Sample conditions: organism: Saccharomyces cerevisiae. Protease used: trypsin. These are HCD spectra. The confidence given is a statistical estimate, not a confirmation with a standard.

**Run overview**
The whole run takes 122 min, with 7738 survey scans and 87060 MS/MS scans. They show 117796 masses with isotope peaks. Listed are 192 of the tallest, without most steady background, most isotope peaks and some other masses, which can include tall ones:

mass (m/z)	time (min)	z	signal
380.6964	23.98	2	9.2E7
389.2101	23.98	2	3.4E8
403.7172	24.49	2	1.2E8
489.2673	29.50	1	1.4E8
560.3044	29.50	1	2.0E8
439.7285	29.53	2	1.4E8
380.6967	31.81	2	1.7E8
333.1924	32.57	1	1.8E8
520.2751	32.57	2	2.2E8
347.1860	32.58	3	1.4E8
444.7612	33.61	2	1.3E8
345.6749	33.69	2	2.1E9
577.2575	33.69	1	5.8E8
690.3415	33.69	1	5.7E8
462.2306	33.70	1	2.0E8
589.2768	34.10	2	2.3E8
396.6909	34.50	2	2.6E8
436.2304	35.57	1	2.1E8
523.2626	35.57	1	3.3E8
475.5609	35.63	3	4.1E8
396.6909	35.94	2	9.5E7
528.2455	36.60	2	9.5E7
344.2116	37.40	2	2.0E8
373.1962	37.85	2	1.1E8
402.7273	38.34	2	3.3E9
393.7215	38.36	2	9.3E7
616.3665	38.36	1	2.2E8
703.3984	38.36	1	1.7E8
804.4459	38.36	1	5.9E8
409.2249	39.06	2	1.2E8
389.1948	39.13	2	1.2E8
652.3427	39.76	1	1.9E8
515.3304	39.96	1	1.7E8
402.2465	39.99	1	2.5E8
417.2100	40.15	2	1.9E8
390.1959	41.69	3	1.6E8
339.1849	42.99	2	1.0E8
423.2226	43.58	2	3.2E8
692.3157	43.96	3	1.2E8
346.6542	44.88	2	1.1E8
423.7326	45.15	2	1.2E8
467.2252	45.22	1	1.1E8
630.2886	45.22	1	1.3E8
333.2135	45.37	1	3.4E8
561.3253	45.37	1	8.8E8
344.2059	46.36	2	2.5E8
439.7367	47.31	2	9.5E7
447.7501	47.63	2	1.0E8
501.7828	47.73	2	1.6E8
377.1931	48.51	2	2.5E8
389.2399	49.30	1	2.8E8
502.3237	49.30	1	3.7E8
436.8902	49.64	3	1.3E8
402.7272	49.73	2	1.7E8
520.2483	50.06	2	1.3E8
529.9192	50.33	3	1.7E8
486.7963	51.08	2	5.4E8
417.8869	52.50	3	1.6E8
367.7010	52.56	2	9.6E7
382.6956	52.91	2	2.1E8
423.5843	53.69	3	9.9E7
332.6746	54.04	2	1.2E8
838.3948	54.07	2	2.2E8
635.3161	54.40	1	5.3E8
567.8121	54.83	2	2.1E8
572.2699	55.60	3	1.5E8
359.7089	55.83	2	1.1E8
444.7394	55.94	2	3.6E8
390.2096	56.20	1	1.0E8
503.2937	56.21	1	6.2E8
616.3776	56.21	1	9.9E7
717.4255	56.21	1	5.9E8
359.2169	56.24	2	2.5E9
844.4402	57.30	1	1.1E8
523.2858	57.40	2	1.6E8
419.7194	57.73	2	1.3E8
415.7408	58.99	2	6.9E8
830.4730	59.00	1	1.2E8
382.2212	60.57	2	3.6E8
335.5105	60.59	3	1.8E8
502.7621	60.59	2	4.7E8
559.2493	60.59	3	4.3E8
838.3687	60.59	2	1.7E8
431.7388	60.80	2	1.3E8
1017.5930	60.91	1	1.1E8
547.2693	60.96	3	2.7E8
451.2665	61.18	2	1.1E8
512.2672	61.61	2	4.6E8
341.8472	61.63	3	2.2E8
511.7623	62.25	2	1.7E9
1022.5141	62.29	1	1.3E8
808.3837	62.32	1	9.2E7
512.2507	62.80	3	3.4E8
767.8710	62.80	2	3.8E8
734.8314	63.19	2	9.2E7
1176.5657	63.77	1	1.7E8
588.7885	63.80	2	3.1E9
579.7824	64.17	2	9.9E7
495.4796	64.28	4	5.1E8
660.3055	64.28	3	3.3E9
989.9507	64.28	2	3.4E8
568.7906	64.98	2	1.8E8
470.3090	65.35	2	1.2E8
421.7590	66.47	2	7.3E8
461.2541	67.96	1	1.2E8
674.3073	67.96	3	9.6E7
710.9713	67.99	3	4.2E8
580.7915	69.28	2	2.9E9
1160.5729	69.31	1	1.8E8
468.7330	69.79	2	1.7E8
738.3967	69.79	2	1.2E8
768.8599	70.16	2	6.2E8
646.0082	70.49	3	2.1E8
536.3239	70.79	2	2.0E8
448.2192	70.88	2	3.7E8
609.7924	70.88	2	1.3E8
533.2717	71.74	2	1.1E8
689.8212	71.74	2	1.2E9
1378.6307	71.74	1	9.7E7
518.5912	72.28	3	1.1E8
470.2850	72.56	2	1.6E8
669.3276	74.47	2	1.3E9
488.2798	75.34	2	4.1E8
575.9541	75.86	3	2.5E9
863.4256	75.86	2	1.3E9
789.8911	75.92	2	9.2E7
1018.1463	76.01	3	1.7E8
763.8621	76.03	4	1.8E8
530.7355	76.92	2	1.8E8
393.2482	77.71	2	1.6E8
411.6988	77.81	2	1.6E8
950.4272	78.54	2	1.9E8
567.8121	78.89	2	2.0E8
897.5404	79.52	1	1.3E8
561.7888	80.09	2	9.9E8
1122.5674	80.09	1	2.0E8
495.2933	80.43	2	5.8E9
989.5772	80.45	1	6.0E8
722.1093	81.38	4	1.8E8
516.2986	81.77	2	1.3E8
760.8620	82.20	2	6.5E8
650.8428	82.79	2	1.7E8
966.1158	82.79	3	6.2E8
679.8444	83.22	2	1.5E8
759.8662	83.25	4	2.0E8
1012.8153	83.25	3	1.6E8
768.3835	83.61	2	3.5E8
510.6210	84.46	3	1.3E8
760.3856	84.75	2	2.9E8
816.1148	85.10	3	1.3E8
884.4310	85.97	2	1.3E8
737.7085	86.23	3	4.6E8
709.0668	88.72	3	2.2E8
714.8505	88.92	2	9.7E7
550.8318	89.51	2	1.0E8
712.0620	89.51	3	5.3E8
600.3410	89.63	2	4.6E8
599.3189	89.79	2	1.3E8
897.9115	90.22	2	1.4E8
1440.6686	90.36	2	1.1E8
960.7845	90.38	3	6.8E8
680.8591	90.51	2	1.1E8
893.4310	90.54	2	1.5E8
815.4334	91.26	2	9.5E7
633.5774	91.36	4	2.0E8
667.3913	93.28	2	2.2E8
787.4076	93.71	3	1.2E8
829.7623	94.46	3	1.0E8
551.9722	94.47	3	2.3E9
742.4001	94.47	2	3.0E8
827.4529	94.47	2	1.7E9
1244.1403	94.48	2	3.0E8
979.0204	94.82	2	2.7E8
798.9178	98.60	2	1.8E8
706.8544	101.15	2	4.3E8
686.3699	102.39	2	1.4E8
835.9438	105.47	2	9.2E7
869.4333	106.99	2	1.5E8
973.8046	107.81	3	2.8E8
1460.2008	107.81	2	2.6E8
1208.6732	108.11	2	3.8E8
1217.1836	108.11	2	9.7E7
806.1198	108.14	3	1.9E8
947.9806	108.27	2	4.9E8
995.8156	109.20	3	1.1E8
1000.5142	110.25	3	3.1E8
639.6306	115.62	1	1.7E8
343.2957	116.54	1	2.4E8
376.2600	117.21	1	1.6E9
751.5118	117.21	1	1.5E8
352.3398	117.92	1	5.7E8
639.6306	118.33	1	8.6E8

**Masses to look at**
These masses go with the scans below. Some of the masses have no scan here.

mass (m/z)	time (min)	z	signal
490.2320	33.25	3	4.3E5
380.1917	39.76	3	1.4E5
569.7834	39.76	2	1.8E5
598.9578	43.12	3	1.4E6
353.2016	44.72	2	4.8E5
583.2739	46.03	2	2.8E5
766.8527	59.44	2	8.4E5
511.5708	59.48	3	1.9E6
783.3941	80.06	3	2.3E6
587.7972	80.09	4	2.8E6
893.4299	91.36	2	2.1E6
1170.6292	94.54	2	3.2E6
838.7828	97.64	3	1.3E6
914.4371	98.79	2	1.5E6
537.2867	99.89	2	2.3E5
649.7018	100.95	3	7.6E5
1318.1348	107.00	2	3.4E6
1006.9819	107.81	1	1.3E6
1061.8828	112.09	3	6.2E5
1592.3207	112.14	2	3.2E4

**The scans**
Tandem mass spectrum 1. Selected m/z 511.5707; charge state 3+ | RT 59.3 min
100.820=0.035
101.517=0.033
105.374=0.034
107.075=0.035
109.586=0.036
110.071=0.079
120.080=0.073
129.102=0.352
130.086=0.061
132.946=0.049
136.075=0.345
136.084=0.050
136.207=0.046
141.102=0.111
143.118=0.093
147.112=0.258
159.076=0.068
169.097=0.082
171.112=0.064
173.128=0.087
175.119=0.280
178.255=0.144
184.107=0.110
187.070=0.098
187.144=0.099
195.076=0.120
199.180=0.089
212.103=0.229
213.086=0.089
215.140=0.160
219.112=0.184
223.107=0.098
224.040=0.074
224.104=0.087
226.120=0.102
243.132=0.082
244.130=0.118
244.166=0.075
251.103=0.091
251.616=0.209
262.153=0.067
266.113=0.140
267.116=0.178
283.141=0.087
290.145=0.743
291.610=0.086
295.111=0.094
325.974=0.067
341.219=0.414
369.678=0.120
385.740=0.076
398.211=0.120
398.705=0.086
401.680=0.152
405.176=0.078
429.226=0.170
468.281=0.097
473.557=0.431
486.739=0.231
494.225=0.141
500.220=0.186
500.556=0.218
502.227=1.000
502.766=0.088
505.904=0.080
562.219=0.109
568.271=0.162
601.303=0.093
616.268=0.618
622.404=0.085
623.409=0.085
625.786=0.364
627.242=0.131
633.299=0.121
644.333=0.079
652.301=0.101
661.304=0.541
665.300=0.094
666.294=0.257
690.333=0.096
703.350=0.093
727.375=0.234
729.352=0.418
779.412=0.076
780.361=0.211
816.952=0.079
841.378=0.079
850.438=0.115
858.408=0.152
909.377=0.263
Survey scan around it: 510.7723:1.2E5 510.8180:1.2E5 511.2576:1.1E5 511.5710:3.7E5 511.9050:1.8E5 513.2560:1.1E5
Proposed sequence: NPADYDKINPDDR, firm
Matched peaks: immonium Y (136.075), int PA-CO (141.102), int AD-CO (159.076), int PA (169.097), y1+ (175.119), a2+ (184.107), int AD (187.070), b2-NH3+ (195.076), b2+ (212.103), int PD (213.086), int DK (244.130), y4++ (251.616), b3-NH3+ (266.113), b3+ (283.141), y2+ (290.145), y3+ (405.176), y7++ (429.226), y12+++ (473.557), y8++ (486.739), y4+ (502.227), y9++ (568.271), y5+ (616.268), y10++ (625.786), y11-H2O++ (652.301), y11++ (661.304), y6+ (729.352)

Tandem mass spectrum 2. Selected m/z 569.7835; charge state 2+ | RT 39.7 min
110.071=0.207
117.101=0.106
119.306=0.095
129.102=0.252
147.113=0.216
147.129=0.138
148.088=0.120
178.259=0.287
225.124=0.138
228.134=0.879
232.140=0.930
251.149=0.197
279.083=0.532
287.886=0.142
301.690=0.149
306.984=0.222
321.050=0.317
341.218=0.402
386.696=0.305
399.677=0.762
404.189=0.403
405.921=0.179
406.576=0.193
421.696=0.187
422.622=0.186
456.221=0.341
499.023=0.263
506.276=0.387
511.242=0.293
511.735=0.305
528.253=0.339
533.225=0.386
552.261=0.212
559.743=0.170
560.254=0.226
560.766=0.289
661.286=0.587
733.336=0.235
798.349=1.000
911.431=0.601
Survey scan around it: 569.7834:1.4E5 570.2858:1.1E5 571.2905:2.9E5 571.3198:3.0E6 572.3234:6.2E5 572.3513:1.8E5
Proposed sequence: VQIHQEGN(+0.98)GR, firm
Matched peaks: immonium H (110.071), b2+ (228.134), y2+ (232.140), int IH (251.149), b3+ (341.218), y7++ (399.677), y4+ (404.189), y8++ (456.221), y9-H2O++ (511.242), y9-NH3++ (511.735), y5+ (533.225), y6+ (661.286), y7+ (798.349), y8+ (911.431)

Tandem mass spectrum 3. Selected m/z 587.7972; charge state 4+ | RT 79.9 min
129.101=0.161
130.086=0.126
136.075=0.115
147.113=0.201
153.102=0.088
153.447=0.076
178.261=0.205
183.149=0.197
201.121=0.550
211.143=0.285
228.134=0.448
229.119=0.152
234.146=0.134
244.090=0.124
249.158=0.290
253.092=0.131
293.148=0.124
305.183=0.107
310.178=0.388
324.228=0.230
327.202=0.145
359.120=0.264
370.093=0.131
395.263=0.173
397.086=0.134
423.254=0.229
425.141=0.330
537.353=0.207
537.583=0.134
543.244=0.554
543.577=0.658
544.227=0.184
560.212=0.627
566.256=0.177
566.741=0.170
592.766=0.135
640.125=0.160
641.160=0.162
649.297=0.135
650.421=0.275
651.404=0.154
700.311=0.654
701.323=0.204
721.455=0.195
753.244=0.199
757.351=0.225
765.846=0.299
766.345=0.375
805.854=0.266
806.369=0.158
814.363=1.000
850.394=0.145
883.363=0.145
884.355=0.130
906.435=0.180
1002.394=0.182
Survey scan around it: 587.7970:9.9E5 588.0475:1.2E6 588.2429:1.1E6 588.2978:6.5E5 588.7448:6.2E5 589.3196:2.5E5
Proposed sequence: LNVPLLAPMSQSNTHESSHASK, firm
Matched peaks: y1-H2O+ (129.101), y1-NH3+ (130.086), y1+ (147.113), b2+ (228.134), y2+ (234.146), y3+ (305.183), b3-NH3+ (310.178), int PLL (324.228), b3+ (327.202), y15+++ (543.244), y15+++ M+1 (543.577), y11++ (592.766), b6+ (650.421), y13++ (700.311), b7+ (721.455), y14++ (765.846), y14++ M+1 (766.345), y15-NH3++ (805.854), y15++ (814.363), y17++ (906.435)

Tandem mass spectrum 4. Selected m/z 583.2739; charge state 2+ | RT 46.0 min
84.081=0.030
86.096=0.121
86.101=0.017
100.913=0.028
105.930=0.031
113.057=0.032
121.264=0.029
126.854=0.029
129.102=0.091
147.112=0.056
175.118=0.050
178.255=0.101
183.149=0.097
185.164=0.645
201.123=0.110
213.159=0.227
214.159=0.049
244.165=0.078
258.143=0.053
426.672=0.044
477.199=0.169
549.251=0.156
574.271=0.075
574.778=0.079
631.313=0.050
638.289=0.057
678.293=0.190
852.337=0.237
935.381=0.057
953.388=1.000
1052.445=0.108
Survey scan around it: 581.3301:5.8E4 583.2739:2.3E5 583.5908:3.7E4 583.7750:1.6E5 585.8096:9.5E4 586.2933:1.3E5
Proposed sequence: LVTC[+71.0371]EGSEEK, good
Matched peaks: immonium K-NH3 (84.081), immonium L/I (86.096), y1-H2O+ (129.102), y1+ (147.112), a2+ (185.164), int VT (201.123), b2+ (213.159), y2-H2O+ (258.143), y7++ (426.672), y8++ (477.199), y5+ (549.251), parent-H2O++ (574.271), parent-H2O++ M+1 (574.778), y6+ (678.293), y7+ (852.337), y8-H2O+ (935.381), y8+ (953.388), y9+ (1052.445)

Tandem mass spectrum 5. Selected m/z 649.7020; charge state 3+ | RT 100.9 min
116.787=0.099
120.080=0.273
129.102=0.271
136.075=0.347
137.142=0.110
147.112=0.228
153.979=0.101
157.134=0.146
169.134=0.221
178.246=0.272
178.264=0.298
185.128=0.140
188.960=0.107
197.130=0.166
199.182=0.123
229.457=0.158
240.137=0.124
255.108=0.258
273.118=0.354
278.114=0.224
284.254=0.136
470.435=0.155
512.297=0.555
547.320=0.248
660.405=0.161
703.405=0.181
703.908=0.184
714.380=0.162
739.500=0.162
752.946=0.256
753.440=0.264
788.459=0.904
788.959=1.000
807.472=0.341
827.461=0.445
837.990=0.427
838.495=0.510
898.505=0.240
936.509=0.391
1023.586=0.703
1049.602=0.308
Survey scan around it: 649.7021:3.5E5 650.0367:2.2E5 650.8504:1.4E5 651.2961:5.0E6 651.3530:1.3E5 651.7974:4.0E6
Proposed sequence: GSQVAVEKVIEFLSANKK, firm
Matched peaks: immonium F (120.080), y1-H2O+ (129.102), y1+ (147.112), b3-H2O+ (255.108), b3+ (273.118), y5+ (547.320), y6+ (660.405), y12++ (703.405), y12++ M+1 (703.908), y13++ (752.946), y14++ (788.459), y14++ M+1 (788.959), y7+ (807.472), y15++ (837.990), y15++ M+1 (838.495), b9+ (898.505), y8+ (936.509), y9+ (1049.602)

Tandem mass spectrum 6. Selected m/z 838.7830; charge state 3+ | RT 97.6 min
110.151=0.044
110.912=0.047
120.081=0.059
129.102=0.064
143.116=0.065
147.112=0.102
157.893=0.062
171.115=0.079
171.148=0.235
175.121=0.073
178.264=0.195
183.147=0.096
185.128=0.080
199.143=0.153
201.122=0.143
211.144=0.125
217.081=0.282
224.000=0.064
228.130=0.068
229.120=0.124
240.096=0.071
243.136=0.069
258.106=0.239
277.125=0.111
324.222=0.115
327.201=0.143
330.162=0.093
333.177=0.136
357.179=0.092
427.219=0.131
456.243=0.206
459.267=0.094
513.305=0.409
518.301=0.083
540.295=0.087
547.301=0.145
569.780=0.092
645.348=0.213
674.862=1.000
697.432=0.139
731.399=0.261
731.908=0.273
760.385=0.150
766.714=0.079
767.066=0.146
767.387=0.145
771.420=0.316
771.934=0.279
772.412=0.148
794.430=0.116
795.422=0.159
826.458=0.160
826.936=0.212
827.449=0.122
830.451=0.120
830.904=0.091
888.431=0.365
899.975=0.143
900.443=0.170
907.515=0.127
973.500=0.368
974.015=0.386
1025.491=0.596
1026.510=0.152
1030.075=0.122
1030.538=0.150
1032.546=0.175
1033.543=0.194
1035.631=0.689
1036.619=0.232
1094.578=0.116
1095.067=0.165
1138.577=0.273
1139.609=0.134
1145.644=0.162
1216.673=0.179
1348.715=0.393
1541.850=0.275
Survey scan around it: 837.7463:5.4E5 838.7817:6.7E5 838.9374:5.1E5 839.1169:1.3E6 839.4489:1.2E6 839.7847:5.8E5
Proposed sequence: VVQEIFEQPDIAIKDEITIGEK, firm
Matched peaks: immonium F (120.081), y1-H2O+ (129.102), y1+ (147.112), a2+ (171.148), b2+ (199.143), b3+ (327.201), y3+ (333.177), b4+ (456.243), y5+ (547.301), y14++ (771.420), y7-NH3+ (772.412), y15-H2O++ (826.458), y15-NH3++ (826.936), y16++ (899.975), b8+ (973.500), y9+ (1032.546), y9+ M+1 (1033.543), y19++ (1094.578), y10+ (1145.644), y11+ (1216.673), y14+ (1541.850)

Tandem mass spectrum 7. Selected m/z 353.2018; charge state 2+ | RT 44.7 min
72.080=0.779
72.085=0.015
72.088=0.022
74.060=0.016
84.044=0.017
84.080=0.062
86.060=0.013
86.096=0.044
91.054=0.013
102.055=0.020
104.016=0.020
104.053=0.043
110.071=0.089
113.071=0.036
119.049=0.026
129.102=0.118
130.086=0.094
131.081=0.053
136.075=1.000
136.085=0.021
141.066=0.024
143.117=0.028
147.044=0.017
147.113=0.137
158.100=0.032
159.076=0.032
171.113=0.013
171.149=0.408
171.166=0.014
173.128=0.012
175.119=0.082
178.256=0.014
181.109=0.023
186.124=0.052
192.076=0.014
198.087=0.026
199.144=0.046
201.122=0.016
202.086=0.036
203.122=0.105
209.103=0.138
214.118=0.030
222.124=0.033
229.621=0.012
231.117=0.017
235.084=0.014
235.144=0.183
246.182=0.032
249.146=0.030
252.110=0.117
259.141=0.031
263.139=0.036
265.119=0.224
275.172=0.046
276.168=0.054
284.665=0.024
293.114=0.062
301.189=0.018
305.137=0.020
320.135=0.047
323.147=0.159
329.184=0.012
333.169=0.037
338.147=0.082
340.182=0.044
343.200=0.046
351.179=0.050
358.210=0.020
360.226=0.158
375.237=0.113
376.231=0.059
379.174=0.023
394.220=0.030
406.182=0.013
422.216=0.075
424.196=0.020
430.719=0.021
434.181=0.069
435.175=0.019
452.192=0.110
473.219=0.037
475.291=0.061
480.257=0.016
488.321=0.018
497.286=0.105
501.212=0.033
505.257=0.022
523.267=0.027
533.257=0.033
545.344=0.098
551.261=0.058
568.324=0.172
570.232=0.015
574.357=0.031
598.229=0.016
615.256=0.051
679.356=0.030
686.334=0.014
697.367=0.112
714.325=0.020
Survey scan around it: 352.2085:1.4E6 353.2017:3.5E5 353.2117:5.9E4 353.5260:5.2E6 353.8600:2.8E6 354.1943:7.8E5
Proposed sequence: MVVTGAK, good
Matched peaks: immonium V (72.080), immonium T (74.060), immonium K-NH3 (84.080), immonium M (104.053), y1-H2O+ (129.102), y1-NH3+ (130.086), y1+ (147.113), y2-NH3+ (201.122), a2+ (203.122), b2+ (231.117), y3+ (275.172), y4-H2O+ (358.210), y5+ (475.291), y6+ (574.357)

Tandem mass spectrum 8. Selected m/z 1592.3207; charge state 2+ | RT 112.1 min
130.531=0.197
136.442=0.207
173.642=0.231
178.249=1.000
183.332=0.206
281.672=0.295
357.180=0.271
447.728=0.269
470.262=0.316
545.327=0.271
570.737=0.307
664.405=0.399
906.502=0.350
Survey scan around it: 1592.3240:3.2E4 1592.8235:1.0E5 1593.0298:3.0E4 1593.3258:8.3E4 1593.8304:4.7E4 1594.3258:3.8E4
Proposed sequence: LNELLDLTESQTETYISDLVNQGIIYAK, tentative
Matched peaks: b3+ (357.180), b4+ (470.262), y6+ (664.405), y8+ (906.502)

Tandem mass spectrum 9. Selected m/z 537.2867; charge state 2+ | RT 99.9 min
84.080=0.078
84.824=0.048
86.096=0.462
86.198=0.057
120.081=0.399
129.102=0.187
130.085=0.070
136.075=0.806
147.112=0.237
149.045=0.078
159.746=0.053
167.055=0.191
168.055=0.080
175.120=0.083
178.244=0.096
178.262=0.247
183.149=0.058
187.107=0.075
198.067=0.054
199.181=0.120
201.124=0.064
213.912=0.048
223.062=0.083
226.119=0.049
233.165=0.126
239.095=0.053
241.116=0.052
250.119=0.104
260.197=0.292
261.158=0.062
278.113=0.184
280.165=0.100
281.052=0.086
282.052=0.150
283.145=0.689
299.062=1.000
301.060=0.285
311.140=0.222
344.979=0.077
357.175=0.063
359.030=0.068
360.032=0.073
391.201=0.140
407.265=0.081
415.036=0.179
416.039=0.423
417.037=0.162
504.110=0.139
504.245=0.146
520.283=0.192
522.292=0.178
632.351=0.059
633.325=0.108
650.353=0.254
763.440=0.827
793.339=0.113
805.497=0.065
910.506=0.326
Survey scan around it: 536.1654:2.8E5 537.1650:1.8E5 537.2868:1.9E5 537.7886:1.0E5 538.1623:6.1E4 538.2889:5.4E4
Proposed sequence: YFIQDFIK, firm
Matched peaks: immonium K-NH3 (84.080), immonium L/I (86.096), immonium F (120.081), y1-H2O+ (129.102), y1-NH3+ (130.085), immonium Y (136.075), y1+ (147.112), int FI-CO (233.165), y2+ (260.197), int FI (261.158), a2+ (283.145), b2+ (311.140), int IQD (357.175), y3+ (407.265), int FIQD (504.245), y4+ (522.292), y5-NH3+ (633.325), y5+ (650.353), y6+ (763.440), y7+ (910.506)

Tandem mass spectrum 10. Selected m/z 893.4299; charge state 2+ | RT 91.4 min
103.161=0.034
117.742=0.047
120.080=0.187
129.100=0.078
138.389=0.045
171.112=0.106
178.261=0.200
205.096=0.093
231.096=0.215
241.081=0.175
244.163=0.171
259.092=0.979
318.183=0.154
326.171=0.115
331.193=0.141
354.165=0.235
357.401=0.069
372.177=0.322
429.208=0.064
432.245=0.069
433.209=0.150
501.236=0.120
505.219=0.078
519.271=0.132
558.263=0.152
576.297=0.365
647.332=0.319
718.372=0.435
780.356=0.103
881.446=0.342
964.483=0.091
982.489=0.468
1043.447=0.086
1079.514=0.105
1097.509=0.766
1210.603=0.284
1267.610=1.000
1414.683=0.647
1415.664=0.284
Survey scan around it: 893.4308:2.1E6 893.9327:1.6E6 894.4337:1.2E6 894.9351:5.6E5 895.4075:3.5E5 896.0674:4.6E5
Proposed sequence: EEIFGLDTYAAGSTSPK, firm
Matched peaks: immonium F (120.080), y1-H2O+ (129.100), int GL (171.112), int FG (205.096), a2+ (231.096), b2-H2O+ (241.081), y2+ (244.163), b2+ (259.092), int IFG (318.183), y3+ (331.193), b3-H2O+ (354.165), b3+ (372.177), y4+ (432.245), int FGLD (433.209), b4-H2O+ (501.236), y5+ (519.271), b5-H2O+ (558.263), y6+ (576.297), y7+ (647.332), y8+ (718.372), y9+ (881.446), y10-H2O+ (964.483), y10+ (982.489), y11-H2O+ (1079.514), y11+ (1097.509), y12+ (1210.603), y13+ (1267.610), y14+ (1414.683)

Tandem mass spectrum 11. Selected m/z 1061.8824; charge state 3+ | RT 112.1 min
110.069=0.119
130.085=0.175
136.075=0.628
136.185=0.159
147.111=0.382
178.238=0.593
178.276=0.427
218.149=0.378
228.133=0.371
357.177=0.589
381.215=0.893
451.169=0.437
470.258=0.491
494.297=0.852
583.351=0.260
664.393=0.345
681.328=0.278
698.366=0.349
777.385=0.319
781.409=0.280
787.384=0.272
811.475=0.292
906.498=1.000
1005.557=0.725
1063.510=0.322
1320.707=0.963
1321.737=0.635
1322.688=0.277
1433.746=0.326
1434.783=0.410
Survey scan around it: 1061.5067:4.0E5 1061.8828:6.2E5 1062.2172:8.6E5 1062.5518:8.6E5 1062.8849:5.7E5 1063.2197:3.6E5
Proposed sequence: LNELLDLTESQTETYISDLVNQGIIYAK, good
Matched peaks: y1-NH3+ (130.085), immonium Y (136.075), y1+ (147.111), y2+ (218.149), b2+ (228.133), b3+ (357.177), y3+ (381.215), b4+ (470.258), y4+ (494.297), b5+ (583.351), y6+ (664.393), b6+ (698.366), y8+ (906.498), y9+ (1005.557), y19-NH3++ (1063.510), y12+ (1320.707)

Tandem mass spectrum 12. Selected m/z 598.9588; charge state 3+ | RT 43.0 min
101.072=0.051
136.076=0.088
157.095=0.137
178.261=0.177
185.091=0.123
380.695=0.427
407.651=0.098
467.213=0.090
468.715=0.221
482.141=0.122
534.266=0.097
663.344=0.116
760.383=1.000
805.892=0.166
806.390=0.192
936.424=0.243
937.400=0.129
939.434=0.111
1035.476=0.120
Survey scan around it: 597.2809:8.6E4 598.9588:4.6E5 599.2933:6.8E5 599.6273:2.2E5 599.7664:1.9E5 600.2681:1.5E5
Proposed sequence: SPSVAHNENVPDDSKAK, good
Matched peaks: a2+ (157.095), b2+ (185.091), y7++ (380.695), b9++ (468.715), y6+ (663.344), y7+ (760.383), y15++ (805.892), y15++ M+1 (806.390), b9+ (936.424), b10+ (1035.476)

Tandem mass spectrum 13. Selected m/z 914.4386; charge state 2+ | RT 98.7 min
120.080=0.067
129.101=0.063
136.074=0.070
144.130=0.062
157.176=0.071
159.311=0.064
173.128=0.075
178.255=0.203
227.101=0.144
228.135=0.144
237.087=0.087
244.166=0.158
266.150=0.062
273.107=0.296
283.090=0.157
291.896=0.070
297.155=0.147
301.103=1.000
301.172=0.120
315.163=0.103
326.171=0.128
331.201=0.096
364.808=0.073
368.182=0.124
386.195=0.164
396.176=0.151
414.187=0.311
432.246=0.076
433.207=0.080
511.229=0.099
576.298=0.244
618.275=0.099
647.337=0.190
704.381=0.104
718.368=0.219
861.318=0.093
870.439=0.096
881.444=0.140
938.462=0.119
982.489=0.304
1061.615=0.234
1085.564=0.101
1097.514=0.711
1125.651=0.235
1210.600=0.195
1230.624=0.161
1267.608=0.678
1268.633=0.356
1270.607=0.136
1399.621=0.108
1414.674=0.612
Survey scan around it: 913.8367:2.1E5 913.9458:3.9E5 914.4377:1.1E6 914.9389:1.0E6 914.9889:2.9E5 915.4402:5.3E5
Relative to scan 10, the neutral mass is about 42.02 Da heavier. The peaks in common include scan 10's y7+, y8+, y9+, y10+, y11+, y12+, y13+ and y14+. Shifted by that mass: that scan's b2+ to 301.103, b3+ to 414.187.
Proposed sequence: (+42.01)-EEIFGLDTYAAGSTSPK, fair
Matched peaks: immonium F (120.080), y1-H2O+ (129.101), immonium Y (136.074), y2+ (244.166), a2+ (273.107), b2-H2O+ (283.090), b2+ (301.103), y3+ (331.201), a3+ (386.195), b3-H2O+ (396.176), b3+ (414.187), y4+ (432.246), int FGLD (433.207), y6+ (576.298), b5+ (618.275), y7+ (647.337), y8+ (718.368), y9+ (881.444), y10+ (982.489), y11+ (1097.514), y12+ (1210.600), y13+ (1267.608), y14+ (1414.674)

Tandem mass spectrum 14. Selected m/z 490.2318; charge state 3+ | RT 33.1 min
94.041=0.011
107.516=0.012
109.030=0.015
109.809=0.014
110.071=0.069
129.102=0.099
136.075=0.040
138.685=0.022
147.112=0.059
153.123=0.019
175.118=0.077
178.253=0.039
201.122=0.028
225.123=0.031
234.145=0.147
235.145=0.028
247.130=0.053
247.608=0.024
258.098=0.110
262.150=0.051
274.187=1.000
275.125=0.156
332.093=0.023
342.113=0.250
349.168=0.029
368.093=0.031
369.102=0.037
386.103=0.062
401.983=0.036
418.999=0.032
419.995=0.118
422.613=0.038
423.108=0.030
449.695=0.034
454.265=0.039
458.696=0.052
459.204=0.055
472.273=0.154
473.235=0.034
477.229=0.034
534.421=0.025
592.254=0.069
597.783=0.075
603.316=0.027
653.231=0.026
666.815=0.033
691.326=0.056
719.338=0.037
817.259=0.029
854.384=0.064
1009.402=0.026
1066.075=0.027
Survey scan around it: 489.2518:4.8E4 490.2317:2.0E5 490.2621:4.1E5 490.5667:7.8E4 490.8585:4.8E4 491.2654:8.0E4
Proposed sequence: HHPDKYVDQDSK, firm
Matched peaks: immonium H (110.071), y1-H2O+ (129.102), immonium Y (136.075), y1+ (147.112), y2+ (234.145), a2+ (247.130), b2+ (275.125), y3+ (349.168), y4+ (477.229), y5+ (592.254), y10++ (597.783), int PDKYV (603.316), y6+ (691.326), y7+ (854.384)

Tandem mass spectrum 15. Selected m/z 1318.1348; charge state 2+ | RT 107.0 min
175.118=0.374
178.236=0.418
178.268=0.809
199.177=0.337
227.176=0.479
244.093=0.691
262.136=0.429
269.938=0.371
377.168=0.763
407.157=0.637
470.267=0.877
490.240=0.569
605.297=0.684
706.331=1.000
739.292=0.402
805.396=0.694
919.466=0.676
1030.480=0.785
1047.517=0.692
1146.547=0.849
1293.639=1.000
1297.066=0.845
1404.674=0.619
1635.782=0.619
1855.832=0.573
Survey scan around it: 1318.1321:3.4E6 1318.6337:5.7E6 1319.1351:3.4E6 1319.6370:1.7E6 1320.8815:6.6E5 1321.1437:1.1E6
Proposed sequence: IIQDYFGYDVQFVQNVTDIDDK, good
Matched peaks: a2+ (199.177), b2+ (227.176), int QD (244.093), y2+ (262.136), y3+ (377.168), int QDY (407.157), b4+ (470.267), y6+ (706.331), y7+ (805.396), y9-NH3+ (1030.480), y10+ (1146.547), y11+ (1293.639), y12-NH3+ (1404.674), y14+ (1635.782)

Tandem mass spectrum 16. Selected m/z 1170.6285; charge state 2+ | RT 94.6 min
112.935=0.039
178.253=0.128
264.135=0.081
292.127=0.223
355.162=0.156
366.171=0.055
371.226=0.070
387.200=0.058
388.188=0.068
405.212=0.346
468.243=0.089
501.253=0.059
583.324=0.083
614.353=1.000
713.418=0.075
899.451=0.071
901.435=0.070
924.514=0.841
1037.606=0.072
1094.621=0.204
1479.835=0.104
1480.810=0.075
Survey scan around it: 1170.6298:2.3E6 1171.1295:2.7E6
Proposed sequence: QYLITQNGSIQGLPNVPQELK, good
Matched peaks: a2+ (264.135), b2+ (292.127), int PQE (355.162), y3-H2O+ (371.226), b3-H2O+ (387.200), b3-NH3+ (388.188), b3+ (405.212), int PQEL (468.243), y5+ (614.353), y6+ (713.418), b8-NH3+ (901.435), y8+ (924.514), y9+ (1037.606), y10+ (1094.621), y14+ (1479.835)

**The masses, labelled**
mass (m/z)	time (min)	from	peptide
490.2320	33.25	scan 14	HHPDKYVDQDSK
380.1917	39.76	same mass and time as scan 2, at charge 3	VQIHQEGN(+0.98)GR
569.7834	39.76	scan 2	VQIHQEGN(+0.98)GR
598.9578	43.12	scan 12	SPSVAHNENVPDDSKAK
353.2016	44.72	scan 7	MVVTGAK
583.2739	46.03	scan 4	LVTC[+71.0371]EGSEEK
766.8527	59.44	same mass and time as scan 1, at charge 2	NPADYDKINPDDR
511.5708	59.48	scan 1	NPADYDKINPDDR
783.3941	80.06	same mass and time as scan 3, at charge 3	LNVPLLAPMSQSNTHESSHASK
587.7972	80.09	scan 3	LNVPLLAPMSQSNTHESSHASK
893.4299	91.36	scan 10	EEIFGLDTYAAGSTSPK
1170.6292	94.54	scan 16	QYLITQNGSIQGLPNVPQELK
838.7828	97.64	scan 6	VVQEIFEQPDIAIKDEITIGEK
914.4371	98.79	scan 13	(+42.01)-EEIFGLDTYAAGSTSPK (uncertain)
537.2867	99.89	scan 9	YFIQDFIK
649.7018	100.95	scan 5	GSQVAVEKVIEFLSANKK
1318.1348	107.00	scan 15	IIQDYFGYDVQFVQNVTDIDDK
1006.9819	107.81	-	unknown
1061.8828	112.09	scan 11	LNELLDLTESQTETYISDLVNQGIIYAK
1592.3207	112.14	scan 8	LNELLDLTESQTETYISDLVNQGIIYAK (uncertain)